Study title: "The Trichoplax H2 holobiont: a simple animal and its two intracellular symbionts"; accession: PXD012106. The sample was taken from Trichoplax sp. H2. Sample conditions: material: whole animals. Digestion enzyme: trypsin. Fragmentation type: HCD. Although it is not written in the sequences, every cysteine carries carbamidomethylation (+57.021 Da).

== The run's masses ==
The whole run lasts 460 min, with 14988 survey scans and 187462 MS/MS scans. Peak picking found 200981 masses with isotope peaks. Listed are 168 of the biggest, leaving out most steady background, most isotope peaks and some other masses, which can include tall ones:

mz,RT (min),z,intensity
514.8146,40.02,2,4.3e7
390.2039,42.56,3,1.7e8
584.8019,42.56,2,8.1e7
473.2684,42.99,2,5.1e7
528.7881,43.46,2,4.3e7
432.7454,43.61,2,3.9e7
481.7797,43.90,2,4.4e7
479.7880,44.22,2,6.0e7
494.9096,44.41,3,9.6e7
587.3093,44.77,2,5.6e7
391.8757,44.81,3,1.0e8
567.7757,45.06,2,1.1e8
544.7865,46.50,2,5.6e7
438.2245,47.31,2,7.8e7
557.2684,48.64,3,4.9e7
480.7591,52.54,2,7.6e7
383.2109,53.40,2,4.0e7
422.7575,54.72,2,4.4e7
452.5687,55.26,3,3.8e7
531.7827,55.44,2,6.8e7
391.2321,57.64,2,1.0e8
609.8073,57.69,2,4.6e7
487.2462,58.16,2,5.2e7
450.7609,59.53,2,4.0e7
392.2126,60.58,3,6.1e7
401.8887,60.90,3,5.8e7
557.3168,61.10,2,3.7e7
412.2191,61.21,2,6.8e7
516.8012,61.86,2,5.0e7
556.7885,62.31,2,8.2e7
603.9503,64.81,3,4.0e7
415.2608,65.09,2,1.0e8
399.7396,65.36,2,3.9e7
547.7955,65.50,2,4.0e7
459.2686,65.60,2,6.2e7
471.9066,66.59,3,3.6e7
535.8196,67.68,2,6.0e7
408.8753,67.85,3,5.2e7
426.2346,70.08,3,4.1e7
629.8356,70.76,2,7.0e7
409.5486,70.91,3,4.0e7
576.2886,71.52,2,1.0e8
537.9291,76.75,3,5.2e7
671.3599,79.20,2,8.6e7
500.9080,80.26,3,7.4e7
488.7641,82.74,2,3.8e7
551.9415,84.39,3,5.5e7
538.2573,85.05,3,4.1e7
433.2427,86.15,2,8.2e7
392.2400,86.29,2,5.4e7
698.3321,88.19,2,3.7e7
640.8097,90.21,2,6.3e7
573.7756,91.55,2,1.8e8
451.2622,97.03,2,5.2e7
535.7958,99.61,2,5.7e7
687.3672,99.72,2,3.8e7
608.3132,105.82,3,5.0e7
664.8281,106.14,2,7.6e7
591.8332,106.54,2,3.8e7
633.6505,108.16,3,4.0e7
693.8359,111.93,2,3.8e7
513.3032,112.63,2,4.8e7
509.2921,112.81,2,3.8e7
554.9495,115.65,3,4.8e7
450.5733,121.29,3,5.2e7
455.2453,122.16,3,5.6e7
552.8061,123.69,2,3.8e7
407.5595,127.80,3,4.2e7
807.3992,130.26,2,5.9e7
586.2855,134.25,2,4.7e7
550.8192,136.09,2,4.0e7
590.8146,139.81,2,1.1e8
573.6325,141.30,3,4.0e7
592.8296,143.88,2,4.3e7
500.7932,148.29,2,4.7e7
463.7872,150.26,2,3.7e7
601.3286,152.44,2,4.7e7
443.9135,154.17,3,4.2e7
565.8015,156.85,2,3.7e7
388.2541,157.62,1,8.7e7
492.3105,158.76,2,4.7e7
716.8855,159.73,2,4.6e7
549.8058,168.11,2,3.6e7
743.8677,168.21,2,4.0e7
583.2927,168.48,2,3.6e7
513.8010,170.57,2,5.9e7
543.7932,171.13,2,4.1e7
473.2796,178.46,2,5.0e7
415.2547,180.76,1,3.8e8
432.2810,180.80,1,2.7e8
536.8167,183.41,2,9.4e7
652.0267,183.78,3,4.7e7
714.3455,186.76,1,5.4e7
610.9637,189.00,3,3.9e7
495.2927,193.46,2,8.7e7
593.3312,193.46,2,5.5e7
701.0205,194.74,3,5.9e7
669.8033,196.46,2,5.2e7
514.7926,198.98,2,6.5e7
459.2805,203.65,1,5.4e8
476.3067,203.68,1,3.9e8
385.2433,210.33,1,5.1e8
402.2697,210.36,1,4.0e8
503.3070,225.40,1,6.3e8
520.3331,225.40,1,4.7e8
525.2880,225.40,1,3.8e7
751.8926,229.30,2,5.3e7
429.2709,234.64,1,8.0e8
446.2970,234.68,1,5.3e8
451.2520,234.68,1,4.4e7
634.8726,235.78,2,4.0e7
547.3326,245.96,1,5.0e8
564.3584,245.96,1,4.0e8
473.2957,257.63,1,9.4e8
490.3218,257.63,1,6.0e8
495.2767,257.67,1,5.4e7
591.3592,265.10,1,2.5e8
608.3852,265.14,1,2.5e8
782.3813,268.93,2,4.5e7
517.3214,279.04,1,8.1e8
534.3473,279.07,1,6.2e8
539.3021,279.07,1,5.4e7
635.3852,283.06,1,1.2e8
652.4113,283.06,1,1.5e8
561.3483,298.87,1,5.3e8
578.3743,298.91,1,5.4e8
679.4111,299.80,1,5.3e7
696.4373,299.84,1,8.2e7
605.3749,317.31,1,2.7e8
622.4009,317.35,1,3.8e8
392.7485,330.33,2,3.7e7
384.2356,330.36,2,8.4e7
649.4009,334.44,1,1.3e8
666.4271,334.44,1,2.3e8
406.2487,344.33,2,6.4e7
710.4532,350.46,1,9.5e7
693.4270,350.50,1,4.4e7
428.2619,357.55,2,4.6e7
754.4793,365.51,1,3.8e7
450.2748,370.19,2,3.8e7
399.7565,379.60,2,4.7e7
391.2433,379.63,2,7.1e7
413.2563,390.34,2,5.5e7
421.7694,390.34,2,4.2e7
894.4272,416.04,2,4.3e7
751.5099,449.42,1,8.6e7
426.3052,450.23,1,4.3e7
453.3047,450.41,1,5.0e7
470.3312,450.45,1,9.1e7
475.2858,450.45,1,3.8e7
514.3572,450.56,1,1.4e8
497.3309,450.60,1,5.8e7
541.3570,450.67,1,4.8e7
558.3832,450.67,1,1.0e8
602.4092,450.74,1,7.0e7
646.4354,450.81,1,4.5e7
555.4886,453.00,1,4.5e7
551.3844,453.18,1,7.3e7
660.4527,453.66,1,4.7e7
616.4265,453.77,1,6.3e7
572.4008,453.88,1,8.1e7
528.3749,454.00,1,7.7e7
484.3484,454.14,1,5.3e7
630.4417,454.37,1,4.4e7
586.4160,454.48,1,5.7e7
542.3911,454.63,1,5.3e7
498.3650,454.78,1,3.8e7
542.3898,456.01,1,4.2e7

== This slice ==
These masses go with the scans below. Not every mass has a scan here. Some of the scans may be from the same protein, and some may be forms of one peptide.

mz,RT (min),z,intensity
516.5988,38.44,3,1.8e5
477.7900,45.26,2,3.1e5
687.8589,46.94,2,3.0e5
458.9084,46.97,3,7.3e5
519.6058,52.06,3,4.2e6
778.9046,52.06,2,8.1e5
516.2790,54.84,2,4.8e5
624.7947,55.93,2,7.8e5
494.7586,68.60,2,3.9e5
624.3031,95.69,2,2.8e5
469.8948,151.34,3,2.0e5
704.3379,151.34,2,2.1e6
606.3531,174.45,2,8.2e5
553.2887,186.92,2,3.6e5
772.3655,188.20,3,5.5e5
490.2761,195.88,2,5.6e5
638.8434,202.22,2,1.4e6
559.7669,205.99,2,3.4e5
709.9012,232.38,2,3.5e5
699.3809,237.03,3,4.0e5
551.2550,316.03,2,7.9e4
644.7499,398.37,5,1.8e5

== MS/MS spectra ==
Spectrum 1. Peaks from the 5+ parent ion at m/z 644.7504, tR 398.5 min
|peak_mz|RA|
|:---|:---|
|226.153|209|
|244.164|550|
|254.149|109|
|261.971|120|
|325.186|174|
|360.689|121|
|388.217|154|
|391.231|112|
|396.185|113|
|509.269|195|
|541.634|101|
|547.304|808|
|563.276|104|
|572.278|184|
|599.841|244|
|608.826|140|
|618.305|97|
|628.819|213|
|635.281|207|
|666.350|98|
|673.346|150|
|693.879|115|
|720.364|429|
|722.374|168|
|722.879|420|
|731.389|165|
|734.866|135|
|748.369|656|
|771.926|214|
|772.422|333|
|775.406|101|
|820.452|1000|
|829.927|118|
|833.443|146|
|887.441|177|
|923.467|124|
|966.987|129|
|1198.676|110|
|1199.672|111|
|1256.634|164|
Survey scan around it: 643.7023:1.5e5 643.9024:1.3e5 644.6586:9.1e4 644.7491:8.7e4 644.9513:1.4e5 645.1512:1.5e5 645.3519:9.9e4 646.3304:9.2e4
Top candidate: NSPHAQIPPSNLPNIPGVTSPPIKEDKFPK, 0.90
Fragment assignments: y2-H2O = 226.153, y2 = 244.164, int. PGV = 254.149, int. NLP = 325.186, y3 = 391.231, int. PPSN = 396.185, int. PPSNL = 509.269, y15+++ = 547.304, b11-H2O++ = 563.276, b11++ = 572.278, y10++ = 599.841, b12++ = 628.819, b6 = 635.281, y12++ = 693.879, b7 = 748.369, y14++ = 771.926, y14++ M+1 = 772.422, y15++ = 820.452, y10 = 1198.676, y10 M+1 = 1199.672, b12 = 1256.634

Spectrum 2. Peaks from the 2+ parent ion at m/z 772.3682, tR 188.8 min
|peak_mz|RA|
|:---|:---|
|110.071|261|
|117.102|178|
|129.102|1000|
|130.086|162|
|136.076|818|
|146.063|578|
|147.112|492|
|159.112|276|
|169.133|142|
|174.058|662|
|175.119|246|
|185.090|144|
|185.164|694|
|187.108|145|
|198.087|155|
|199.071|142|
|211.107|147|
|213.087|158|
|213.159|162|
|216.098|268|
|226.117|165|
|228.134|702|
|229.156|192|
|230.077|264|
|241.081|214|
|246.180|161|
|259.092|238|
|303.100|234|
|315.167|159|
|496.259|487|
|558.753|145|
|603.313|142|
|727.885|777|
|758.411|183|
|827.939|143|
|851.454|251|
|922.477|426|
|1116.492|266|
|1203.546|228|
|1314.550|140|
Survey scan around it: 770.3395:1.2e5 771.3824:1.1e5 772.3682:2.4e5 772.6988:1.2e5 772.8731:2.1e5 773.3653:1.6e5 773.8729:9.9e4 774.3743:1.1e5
Top candidate: none found

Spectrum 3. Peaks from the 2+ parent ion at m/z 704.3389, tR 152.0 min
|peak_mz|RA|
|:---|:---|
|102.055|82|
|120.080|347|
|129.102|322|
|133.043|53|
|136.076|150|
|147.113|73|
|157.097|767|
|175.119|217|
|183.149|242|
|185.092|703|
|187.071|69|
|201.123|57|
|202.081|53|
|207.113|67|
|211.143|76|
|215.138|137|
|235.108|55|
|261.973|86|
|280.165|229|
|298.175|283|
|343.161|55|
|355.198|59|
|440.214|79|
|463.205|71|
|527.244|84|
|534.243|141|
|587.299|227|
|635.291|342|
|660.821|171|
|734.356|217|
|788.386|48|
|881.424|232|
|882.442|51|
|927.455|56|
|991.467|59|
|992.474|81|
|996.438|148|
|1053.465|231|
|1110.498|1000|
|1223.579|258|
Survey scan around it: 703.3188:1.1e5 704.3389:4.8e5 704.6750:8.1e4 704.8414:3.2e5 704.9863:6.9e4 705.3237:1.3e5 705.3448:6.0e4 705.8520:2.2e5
Top candidate: SPLGGDFVTAQCR, 0.99
Fragment assignments: immonium F = 120.080, immonium C(cam) = 133.043, a2 = 157.097, y1 = 175.119, int. PL-CO = 183.149, b2 = 185.092, int. VT = 201.123, int. PL = 211.143, b3-H2O = 280.165, b3 = 298.175, int. LGGD = 343.161, b4 = 355.198, int. PLGGD = 440.214, y3 = 463.205, b6 = 527.244, y4 = 534.243, y5 = 635.291, y12++ = 660.821, y6 = 734.356, y7 = 881.424, b10-H2O = 927.455, y9 = 1053.465, y10 = 1110.498, y11 = 1223.579

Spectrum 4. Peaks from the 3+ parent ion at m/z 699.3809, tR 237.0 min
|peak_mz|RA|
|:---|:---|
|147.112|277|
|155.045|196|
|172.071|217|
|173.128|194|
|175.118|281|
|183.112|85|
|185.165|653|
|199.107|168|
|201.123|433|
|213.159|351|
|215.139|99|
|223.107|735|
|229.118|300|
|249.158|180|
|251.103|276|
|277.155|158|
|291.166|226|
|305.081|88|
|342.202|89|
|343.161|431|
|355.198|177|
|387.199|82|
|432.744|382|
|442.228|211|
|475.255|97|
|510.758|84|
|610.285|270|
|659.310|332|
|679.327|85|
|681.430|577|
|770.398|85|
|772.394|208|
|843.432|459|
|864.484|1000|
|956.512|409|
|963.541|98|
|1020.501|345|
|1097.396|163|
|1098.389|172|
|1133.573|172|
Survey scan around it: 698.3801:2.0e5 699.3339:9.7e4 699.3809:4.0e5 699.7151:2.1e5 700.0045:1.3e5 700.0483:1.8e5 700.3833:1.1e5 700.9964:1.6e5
Top candidate: SYLADKNVEIVPTYLVGSK, 0.90
Fragment assignments: y1 = 147.112, a2 = 223.107, b2 = 251.103, y3 = 291.166, int. VEI = 342.202, int. NVE = 343.161, y8++ = 432.744, int. PTYL = 475.255, b9++ = 510.758, y8 = 864.484, y9 = 963.541, b9 = 1020.501, b10 = 1133.573

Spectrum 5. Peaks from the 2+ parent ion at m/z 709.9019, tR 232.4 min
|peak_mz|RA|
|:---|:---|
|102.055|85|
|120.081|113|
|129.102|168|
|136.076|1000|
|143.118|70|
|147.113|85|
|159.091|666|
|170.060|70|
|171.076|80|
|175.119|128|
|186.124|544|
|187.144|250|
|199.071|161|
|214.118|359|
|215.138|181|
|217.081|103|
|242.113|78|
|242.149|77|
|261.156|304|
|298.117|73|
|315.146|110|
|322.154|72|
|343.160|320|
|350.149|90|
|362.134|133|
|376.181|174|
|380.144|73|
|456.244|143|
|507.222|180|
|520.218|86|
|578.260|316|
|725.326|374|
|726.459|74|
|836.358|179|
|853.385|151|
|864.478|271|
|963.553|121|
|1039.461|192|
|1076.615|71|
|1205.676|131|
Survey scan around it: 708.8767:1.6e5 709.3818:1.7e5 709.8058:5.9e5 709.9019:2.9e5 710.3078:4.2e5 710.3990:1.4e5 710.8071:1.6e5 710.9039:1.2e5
Relative to scan 4, this peptide measures about 677.33 Da lighter. Shared peaks include scan 4's y1, y8 and y9. Shifted by that mass: that scan's b9 to 343.160 (b3 here), b10 to 456.244 (b4 here).
Top candidate: NVEIVPTYLVGSK, 0.90
Fragment assignments: immonium E = 102.055, y1-H2O = 129.102, immonium Y = 136.076, y1 = 147.113, a2 = 186.124, b2 = 214.118, b3 = 343.160, b4 = 456.244, y8 = 864.478, y9 = 963.553, y11 = 1205.676
Likely also present: ESYWQFAMDGGK, 2+, precursor 709.81. Ions: b2 = 217.081, y3 = 261.156, y4 = 376.181, b3 = 380.144, y5 = 507.222, y6 = 578.260, y7 = 725.326, y8 = 853.385, y9 = 1039.461

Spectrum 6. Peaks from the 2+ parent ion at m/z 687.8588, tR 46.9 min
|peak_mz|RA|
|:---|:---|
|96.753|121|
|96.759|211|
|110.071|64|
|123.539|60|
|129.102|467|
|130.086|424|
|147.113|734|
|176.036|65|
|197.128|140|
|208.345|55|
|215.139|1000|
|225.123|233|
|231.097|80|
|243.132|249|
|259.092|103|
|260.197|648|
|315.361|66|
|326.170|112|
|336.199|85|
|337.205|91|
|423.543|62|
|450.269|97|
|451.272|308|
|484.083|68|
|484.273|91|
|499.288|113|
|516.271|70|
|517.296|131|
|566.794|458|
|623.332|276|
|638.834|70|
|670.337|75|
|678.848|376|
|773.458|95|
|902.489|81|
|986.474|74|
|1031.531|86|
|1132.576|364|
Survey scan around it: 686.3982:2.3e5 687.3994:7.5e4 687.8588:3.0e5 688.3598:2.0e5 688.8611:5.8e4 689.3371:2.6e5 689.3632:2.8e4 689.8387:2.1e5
Top candidate: ELTEEQKQEIK, 0.99
Fragment assignments: y1-H2O = 129.102, y1-NH3 = 130.086, y1 = 147.113, a2 = 215.139, b2-H2O = 225.123, int. TE = 231.097, b2 = 243.132, int. EE = 259.092, y2 = 260.197, b3-H2O = 326.170, y4-H2O = 499.288, y8++ = 516.271, y4 = 517.296, y9++ = 566.794, y10++ = 623.332, precursor-H2O++ = 678.848, y6 = 773.458, y7 = 902.489, b8 = 986.474, y8 = 1031.531, y9 = 1132.576

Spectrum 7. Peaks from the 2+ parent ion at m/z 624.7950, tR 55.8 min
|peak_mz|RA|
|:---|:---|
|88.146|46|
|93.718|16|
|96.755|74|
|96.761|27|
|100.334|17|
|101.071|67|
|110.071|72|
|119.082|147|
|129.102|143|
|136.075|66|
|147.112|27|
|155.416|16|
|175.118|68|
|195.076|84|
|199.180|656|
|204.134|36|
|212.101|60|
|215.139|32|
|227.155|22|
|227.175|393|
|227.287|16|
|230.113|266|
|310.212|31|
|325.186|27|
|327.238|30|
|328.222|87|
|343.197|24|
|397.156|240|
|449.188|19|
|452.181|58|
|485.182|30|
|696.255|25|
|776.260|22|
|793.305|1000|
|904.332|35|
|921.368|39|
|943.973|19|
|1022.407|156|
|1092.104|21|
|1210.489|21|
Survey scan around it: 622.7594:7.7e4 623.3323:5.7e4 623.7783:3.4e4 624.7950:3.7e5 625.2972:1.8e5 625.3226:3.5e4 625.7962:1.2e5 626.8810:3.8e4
Top candidate: IITQPSCNCR, 0.99
Fragment assignments: immonium Q = 101.071, y1 = 175.118, a2 = 199.180, int. TQ-H2O = 212.101, int. IT = 215.139, b2 = 227.175, int. TQ = 230.113, b3-H2O = 310.212, int. ITQ-H2O = 325.186, b3 = 328.222, int. ITQ = 343.197, y6++ = 397.156, y3 = 449.188, y7-H2O++ = 452.181, y5 = 696.255, y6 = 793.305, y7-NH3 = 904.332, y7 = 921.368, y8 = 1022.407

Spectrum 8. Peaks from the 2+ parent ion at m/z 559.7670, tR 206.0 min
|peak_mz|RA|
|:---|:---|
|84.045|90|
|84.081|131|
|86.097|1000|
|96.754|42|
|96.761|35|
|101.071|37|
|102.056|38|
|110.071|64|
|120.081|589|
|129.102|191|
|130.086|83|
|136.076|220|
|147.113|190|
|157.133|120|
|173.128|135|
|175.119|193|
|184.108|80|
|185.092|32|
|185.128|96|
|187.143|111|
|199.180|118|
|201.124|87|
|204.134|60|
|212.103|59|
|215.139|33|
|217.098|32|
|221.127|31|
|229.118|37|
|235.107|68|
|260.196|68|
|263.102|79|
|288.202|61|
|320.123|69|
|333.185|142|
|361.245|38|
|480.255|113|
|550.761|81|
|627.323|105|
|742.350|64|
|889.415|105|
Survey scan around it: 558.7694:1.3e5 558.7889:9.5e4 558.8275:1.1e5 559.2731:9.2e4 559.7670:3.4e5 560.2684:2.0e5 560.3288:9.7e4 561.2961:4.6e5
Top candidate: QTFDFFASR, 0.99
Fragment assignments: immonium Q-NH3 = 84.045, a1 = 101.071, immonium F = 120.081, y1 = 175.119, b2-H2O = 212.103, y3 = 333.185, y4 = 480.255, precursor-H2O++ = 550.761, y5 = 627.323, y6 = 742.350, y7 = 889.415

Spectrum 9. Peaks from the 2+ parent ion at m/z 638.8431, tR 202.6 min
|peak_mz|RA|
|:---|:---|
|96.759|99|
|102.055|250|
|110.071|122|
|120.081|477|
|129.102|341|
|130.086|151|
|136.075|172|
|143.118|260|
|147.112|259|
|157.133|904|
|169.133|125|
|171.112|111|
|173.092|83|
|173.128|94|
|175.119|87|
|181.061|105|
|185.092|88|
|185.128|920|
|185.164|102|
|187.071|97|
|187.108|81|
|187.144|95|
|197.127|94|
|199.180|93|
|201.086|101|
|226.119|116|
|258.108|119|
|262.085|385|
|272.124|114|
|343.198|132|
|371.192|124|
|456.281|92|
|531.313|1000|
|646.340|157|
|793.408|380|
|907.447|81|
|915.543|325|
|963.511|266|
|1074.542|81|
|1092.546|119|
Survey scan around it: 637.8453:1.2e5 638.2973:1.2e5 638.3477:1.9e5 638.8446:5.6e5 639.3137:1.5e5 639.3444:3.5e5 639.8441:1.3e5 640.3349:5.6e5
Top candidate: LAEGLFDPSTVK, 0.99
Fragment assignments: immonium E = 102.055, immonium F = 120.081, y1-H2O = 129.102, y1-NH3 = 130.086, int. GL-CO = 143.118, y1 = 147.112, a2 = 157.133, int. GL = 171.112, int. AE-CO = 173.092, int. PS = 185.092, b2 = 185.128, int. EG = 187.071, int. AE = 201.086, int. AEG = 258.108, a4 = 343.198, b4 = 371.192, y5 = 531.313, y6 = 646.340, y7 = 793.408, y9 = 963.511, y10-H2O = 1074.542, y10 = 1092.546

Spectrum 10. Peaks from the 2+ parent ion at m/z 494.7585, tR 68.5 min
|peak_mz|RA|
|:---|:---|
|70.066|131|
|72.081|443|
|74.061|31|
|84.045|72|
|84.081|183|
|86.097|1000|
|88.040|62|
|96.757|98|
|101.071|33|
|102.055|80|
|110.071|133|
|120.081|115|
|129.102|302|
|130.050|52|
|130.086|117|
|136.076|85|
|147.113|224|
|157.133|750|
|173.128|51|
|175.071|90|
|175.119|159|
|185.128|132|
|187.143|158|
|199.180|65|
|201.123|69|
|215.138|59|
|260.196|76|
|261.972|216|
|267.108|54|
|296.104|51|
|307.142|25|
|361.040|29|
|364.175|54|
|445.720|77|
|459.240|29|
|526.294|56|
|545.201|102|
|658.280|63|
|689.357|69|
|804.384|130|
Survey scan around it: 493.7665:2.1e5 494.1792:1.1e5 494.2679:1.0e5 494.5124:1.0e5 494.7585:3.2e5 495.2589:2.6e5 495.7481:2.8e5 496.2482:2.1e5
Top candidate: AIDYHELK, 0.99
Fragment assignments: immonium E-H2O = 84.045, immonium K-NH3 = 84.081, immonium L/I = 86.097, immonium D = 88.040, immonium E = 102.055, immonium H = 110.071, y1-H2O = 129.102, y1-NH3 = 130.086, immonium Y = 136.076, y1 = 147.113, a2 = 157.133, b2 = 185.128, y2 = 260.196, int. HE = 267.108, y7++ = 459.240, y4 = 526.294, int. DYHE = 545.201, y5 = 689.357, y6 = 804.384

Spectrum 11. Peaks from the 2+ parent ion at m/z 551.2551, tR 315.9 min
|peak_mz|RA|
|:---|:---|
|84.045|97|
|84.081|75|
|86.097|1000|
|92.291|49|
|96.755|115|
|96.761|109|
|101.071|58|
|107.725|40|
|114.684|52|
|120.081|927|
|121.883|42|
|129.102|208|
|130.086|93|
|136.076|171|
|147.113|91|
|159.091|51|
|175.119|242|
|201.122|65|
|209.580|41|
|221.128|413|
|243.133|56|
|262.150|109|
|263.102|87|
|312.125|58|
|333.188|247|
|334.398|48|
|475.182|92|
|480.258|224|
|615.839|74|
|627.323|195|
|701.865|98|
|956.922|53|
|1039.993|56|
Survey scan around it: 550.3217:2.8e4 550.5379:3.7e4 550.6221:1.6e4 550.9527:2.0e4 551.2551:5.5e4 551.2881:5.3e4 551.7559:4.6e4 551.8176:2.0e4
Relative to scan 8, this peptide measures about 17.02 Da lighter. The peaks in common include that scan's y1, y3, y4 and y5.
Top candidate: [-17.0265]-QTFDFFASR, 0.99
Fragment assignments: a1 = 84.045, immonium Q = 101.071, immonium F = 120.081, y1 = 175.119, y2 = 262.150, y3 = 333.188, b4 = 475.182, y4 = 480.258, y5 = 627.323

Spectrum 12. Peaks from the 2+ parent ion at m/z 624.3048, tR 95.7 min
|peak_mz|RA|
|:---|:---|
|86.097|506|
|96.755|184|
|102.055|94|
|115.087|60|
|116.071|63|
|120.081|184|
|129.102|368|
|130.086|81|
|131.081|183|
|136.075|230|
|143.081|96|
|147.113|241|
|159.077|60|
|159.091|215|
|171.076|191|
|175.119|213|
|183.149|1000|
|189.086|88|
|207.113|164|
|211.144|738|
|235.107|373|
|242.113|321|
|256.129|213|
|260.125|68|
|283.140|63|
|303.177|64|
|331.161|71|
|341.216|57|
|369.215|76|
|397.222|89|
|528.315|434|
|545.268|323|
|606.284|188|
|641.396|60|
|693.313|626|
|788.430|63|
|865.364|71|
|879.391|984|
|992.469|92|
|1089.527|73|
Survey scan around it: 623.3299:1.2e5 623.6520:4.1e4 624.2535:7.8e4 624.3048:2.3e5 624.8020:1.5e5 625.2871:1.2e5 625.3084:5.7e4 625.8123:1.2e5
Top candidate: SAPLWSSSEQR, 0.99
Fragment assignments: immonium L/I = 86.097, immonium E = 102.055, a2 = 131.081, b2 = 159.077, immonium W = 159.091, y1 = 175.119, int. PL-CO = 183.149, int. PL = 211.144, b3 = 256.129, y2 = 303.177, a4 = 341.216, b4 = 369.215, int. PLW = 397.222, y9++ = 545.268, y5 = 606.284, y6 = 693.313, y7 = 879.391, y8 = 992.469, y9 = 1089.527

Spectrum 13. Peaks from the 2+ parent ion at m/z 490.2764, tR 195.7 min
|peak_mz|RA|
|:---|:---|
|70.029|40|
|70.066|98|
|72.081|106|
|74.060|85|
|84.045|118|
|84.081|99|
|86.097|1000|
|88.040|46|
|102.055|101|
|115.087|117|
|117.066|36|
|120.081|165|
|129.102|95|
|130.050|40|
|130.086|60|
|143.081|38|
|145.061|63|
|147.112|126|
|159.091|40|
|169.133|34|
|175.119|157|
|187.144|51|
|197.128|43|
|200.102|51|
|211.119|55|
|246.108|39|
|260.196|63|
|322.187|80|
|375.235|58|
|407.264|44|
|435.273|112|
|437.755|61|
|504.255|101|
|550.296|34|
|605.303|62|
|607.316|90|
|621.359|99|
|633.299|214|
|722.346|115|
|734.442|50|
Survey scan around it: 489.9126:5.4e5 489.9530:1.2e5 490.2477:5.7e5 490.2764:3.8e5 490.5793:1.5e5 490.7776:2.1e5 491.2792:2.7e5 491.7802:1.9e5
Top candidate: SGTLDVFLK, 0.99
Fragment assignments: immonium V = 72.081, immonium T = 74.060, immonium K-NH3 = 84.081, immonium L/I = 86.097, immonium D = 88.040, a2 = 117.066, immonium F = 120.081, y1-H2O = 129.102, y1-NH3 = 130.086, b2 = 145.061, y1 = 147.112, b3 = 246.108, y2 = 260.196, y3 = 407.264, y8-H2O++ = 437.755, y5 = 621.359, y6 = 734.442

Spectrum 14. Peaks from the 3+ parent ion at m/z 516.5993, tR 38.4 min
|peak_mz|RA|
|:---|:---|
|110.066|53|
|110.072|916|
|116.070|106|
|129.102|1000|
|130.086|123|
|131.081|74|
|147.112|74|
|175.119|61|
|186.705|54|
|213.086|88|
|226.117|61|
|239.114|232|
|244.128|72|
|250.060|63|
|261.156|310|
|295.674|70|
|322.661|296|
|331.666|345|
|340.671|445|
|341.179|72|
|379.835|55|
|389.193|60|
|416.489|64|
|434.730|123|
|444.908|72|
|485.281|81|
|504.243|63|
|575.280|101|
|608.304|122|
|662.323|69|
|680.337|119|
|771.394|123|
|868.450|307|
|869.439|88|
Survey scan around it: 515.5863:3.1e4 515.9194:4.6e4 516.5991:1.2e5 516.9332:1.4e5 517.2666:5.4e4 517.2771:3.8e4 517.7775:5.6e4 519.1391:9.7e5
Top candidate: HTTKPDPPVAQDNK, 0.99
Fragment assignments: immonium H = 110.072, y1-H2O = 129.102, y1-NH3 = 130.086, y2++ = 131.081, y1 = 147.112, int. PD = 213.086, b4-NH3++ = 226.117, b2 = 239.114, y2-NH3 = 244.128, y2 = 261.156, b6-H2O++ = 331.666, b6++ = 340.671, int. KPD = 341.179, b7++ = 389.193, y8++ = 434.730, y4 = 504.243, y5 = 575.280, int. PPVAQD = 608.304, b6-H2O = 662.323, b6 = 680.337, y7 = 771.394, y8 = 868.450

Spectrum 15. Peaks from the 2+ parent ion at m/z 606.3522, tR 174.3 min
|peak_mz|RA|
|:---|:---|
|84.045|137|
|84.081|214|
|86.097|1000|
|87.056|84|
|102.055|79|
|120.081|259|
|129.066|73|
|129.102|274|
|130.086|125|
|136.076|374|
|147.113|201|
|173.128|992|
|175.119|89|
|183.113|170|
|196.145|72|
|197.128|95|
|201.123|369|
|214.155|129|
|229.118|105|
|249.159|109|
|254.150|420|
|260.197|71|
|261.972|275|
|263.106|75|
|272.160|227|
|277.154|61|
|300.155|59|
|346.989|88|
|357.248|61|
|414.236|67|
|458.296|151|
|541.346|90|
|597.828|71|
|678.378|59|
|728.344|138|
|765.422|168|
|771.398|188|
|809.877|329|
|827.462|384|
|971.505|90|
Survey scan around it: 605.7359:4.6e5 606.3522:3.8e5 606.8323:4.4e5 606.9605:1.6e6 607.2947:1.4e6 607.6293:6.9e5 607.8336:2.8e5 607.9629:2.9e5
Top candidate: ISALPIVNEAGK, 0.90
Fragment assignments: immonium E-H2O = 84.045, immonium K-NH3 = 84.081, immonium L/I = 86.097, immonium N = 87.056, immonium E = 102.055, int. AG = 129.066, y1-H2O = 129.102, y1-NH3 = 130.086, y1 = 147.113, a2 = 173.128, b2-H2O = 183.113, b2 = 201.123, b3-H2O = 254.150, b3 = 272.160, y8++ = 414.236, y8 = 827.462

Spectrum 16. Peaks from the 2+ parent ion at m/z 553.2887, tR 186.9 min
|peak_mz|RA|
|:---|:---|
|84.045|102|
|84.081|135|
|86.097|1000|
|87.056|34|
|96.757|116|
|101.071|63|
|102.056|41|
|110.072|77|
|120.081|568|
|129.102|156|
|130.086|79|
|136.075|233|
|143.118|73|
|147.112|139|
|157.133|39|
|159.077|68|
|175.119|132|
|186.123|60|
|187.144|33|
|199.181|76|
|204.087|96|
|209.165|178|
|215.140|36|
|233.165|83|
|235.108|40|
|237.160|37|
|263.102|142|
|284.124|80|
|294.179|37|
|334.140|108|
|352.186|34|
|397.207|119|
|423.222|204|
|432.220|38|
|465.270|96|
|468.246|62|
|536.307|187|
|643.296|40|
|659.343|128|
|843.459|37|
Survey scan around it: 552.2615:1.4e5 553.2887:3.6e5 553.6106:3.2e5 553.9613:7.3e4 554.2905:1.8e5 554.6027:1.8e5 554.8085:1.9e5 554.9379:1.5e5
Top candidate: FDALNLAEGR, 0.90
Fragment assignments: immonium E-H2O = 84.045, immonium L/I = 86.097, immonium N = 87.056, immonium E = 102.056, immonium F = 120.081, y1 = 175.119, a2 = 235.108, b2 = 263.102, b3 = 334.140, y4 = 432.220, y6 = 659.343, y8 = 843.459

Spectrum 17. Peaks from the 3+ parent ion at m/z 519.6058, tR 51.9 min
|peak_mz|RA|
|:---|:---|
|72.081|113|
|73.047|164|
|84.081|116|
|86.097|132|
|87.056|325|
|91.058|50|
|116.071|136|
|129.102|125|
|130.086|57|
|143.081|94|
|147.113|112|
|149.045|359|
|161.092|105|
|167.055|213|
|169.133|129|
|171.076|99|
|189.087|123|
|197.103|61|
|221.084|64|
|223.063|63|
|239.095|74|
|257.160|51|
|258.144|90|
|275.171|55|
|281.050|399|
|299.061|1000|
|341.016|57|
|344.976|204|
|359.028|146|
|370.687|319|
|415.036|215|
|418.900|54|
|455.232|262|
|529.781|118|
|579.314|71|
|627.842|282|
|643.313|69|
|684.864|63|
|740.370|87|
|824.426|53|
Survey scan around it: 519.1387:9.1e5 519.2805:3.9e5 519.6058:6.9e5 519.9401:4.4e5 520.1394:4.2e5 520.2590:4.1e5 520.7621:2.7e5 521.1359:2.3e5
Top candidate: STNPVTSRPNVEQK, 0.90
Fragment assignments: immonium V = 72.081, immonium K-NH3 = 84.081, immonium N = 87.056, y1-H2O = 129.102, y1-NH3 = 130.086, y1 = 147.113, a2 = 161.092, b2-H2O = 171.076, b2 = 189.087, y2-H2O = 257.160, y2-NH3 = 258.144, y2 = 275.171, y11+++ = 418.900, int. SRPN = 455.232, y9++ = 529.781, y10++ = 579.314, y11++ = 627.842, y12++ = 684.864

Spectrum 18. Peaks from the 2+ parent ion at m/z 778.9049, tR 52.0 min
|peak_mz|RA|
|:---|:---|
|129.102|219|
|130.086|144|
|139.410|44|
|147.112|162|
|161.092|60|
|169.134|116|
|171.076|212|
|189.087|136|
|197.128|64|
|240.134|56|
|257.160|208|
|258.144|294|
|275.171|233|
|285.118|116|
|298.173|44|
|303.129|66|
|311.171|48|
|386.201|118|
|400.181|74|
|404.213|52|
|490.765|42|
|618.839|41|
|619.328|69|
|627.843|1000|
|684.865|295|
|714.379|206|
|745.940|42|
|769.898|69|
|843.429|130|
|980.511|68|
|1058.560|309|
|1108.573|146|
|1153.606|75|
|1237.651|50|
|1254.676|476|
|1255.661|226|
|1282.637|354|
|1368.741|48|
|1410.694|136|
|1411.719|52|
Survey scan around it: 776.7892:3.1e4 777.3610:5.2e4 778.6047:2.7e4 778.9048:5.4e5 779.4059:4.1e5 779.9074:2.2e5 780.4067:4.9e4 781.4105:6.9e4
Same neutral mass as scan 17, in a different charge state and at about the same time. Recurring here: scan 17's b2, y1, y2, y11++ and y12++.
Top candidate: STNPVTSRPNVEQK, 0.99
Fragment assignments: y1-H2O = 129.102, y1-NH3 = 130.086, y1 = 147.112, a2 = 161.092, int. PV-CO = 169.134, b2-H2O = 171.076, b2 = 189.087, int. PV = 197.128, y2-H2O = 257.160, y2-NH3 = 258.144, y2 = 275.171, b3-H2O = 285.118, int. PVT = 298.173, b3 = 303.129, int. NPV = 311.171, y3-H2O = 386.201, b4 = 400.181, y3 = 404.213, y11-H2O++ = 618.839, y11-NH3++ = 619.328, y11++ = 627.843, y12++ = 684.865, y6 = 714.379, precursor-H2O++ = 769.898, b8 = 843.429, y9 = 1058.560, b11 = 1153.606, y11-NH3 = 1237.651, y11 = 1254.676, b12 = 1282.637, b13 = 1410.694

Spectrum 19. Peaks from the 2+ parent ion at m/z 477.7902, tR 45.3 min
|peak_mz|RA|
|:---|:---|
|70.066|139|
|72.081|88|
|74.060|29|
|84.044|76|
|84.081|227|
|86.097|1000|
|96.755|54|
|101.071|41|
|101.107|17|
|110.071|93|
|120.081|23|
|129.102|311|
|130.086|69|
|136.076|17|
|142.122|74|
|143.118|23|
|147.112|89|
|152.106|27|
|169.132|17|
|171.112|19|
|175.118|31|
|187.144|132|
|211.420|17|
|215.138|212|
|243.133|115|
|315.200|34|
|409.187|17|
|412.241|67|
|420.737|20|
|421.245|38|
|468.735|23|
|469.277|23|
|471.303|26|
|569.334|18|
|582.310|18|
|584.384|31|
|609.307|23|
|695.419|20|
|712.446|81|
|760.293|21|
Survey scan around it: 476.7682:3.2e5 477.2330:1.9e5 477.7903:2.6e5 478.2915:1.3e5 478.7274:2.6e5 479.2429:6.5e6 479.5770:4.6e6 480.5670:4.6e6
Top candidate: IEQLRPAK, 0.99
Fragment assignments: immonium P = 70.066, immonium E-H2O = 84.044, immonium K-NH3 = 84.081, immonium L/I = 86.097, immonium Q = 101.071, immonium K = 101.107, y1-H2O = 129.102, y1-NH3 = 130.086, y1 = 147.112, a2 = 215.138, b2 = 243.133, y3 = 315.200, y7-H2O++ = 412.241, y7++ = 421.245, precursor-NH3++ = 469.277, y4 = 471.303, y5 = 584.384, y6-NH3 = 695.419, y6 = 712.446

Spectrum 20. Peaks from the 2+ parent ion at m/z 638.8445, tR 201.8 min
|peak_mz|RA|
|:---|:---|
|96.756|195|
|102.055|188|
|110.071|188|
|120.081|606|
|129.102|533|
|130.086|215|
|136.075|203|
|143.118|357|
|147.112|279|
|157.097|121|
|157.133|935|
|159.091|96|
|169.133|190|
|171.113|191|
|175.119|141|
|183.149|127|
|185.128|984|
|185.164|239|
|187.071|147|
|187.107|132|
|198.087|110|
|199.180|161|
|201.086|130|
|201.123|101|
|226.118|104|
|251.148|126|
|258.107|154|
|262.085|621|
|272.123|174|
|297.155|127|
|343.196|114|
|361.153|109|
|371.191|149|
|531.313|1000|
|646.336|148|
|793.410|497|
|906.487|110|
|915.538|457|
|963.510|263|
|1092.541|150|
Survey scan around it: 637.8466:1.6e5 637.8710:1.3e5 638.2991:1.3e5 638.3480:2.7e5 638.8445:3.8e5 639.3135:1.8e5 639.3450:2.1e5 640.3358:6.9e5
The same precursor as scan 9. Recurring here: scan 9's b2, b4, y1, y5, y6, y7, y9 and y10.
Top candidate: LAEGLFDPSTVK, 0.99
Fragment assignments: immonium E = 102.055, immonium F = 120.081, y1-H2O = 129.102, y1-NH3 = 130.086, int. GL-CO = 143.118, y1 = 147.112, a2 = 157.133, int. GL = 171.113, b2 = 185.128, int. EG = 187.071, int. AE = 201.086, int. TV = 201.123, int. AEG = 258.107, a4 = 343.196, b4 = 371.191, y5 = 531.313, y6 = 646.336, y7 = 793.410, y8 = 906.487, y9 = 963.510, y10 = 1092.541

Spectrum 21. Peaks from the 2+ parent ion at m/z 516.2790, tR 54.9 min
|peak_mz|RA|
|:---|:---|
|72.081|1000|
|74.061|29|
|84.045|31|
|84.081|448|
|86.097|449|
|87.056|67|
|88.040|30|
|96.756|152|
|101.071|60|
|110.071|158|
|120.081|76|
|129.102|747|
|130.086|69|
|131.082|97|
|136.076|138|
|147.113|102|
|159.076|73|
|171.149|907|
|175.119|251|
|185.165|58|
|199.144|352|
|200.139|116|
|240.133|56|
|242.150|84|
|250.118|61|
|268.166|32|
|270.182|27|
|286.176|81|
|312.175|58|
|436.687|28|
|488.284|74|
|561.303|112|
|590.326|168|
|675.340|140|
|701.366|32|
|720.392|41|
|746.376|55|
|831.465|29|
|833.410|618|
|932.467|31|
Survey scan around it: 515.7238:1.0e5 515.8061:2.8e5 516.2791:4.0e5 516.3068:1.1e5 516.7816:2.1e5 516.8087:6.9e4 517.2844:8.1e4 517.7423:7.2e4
Top candidate: VVSANGSLER, 0.99
Fragment assignments: immonium V = 72.081, immonium E-H2O = 84.045, immonium L/I = 86.097, immonium N = 87.056, int. SA-CO = 131.082, int. SA = 159.076, a2 = 171.149, y1 = 175.119, b2 = 199.144, b3-H2O = 268.166, b3 = 286.176, y5 = 561.303, y6 = 675.340, y7 = 746.376, y8 = 833.410, y9 = 932.467

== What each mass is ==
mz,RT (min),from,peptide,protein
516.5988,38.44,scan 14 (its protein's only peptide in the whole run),HTTKPDPPVAQDNK,Sulfhydryl oxidase (B3RPX8) (rests on one peptide)
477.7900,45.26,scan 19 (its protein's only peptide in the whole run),IEQLRPAK,"39S ribosomal protein L37, mitochondrial (B3S7G0) (rests on one peptide)"
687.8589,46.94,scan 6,ELTEEQKQEIK,EF-hand domain-containing protein (B3RU28)
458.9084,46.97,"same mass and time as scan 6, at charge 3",ELTEEQKQEIK,EF-hand domain-containing protein (B3RU28)
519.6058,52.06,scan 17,STNPVTSRPNVEQK,Uncharacterized protein (B3S633)
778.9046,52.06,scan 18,STNPVTSRPNVEQK,Uncharacterized protein (B3S633)
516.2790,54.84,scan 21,VVSANGSLER,Actin-like protein 6A (B3S5L8)
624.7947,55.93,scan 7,IITQPSCNCR,Death domain-containing protein (B3RQP1)
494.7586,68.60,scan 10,AIDYHELK,EF-hand domain-containing protein (B3RU28)
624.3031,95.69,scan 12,SAPLWSSSEQR,CBS domain-containing protein (B3RT71)
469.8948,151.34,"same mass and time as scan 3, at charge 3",SPLGGDFVTAQCR,Actin-like protein 6A (B3S5L8)
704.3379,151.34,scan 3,SPLGGDFVTAQCR,Actin-like protein 6A (B3S5L8)
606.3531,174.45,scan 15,ISALPIVNEAGK,CBS domain-containing protein (B3RT71)
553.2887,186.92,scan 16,FDALNLAEGR,CBS domain-containing protein (B3RT71)
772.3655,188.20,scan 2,unknown,-
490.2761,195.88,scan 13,SGTLDVFLK,Death domain-containing protein (B3RQP1)
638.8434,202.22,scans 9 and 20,LAEGLFDPSTVK,Actin-like protein 6A (B3S5L8)
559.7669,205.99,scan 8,QTFDFFASR,Death domain-containing protein (B3RQP1)
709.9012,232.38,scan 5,NVEIVPTYLVGSK,Actin-like protein 6A (B3S5L8)
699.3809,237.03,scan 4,SYLADKNVEIVPTYLVGSK,Actin-like protein 6A (B3S5L8)
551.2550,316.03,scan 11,[-17.0265]-QTFDFFASR,Death domain-containing protein (B3RQP1)
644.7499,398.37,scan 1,NSPHAQIPPSNLPNIPGVTSPPIKEDKFPK,Uncharacterized protein (B3S633)

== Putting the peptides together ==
- Scans 1, 17 and 18: 2 peptides of Uncharacterized protein (TRIADDRAFT_59660, B3S633, Trichoplax adhaerens). These scans cover residues 59-88 and 96-109 of its 124 residues.
- Scans 3, 4, 5, 9, 20 and 21: 5 peptides of Actin-like protein 6A (TRIADDRAFT_29808, B3S5L8, Trichoplax adhaerens). These scans cover residues 197-228, 307-318 and 383-392 of its 432 residues.
- Scans 6 and 10: 2 peptides of EF-hand domain-containing protein (TRIADDRAFT_23944, B3RU28, Trichoplax adhaerens). These scans cover residues 21-31 and 44-51 of its 167 residues.
- Scans 7, 8, 11 and 13: 3 peptides of Death domain-containing protein (TRIADDRAFT_55061, B3RQP1, Trichoplax adhaerens). These scans cover residues 87-96, 142-150 and 198-206 of its 233 residues.
- Scans 12, 15 and 16: 3 peptides of CBS domain-containing protein (TRIADDRAFT_50086, B3RT71, Trichoplax adhaerens). These scans cover residues 42-52, 183-194 and 202-211 of its 291 residues.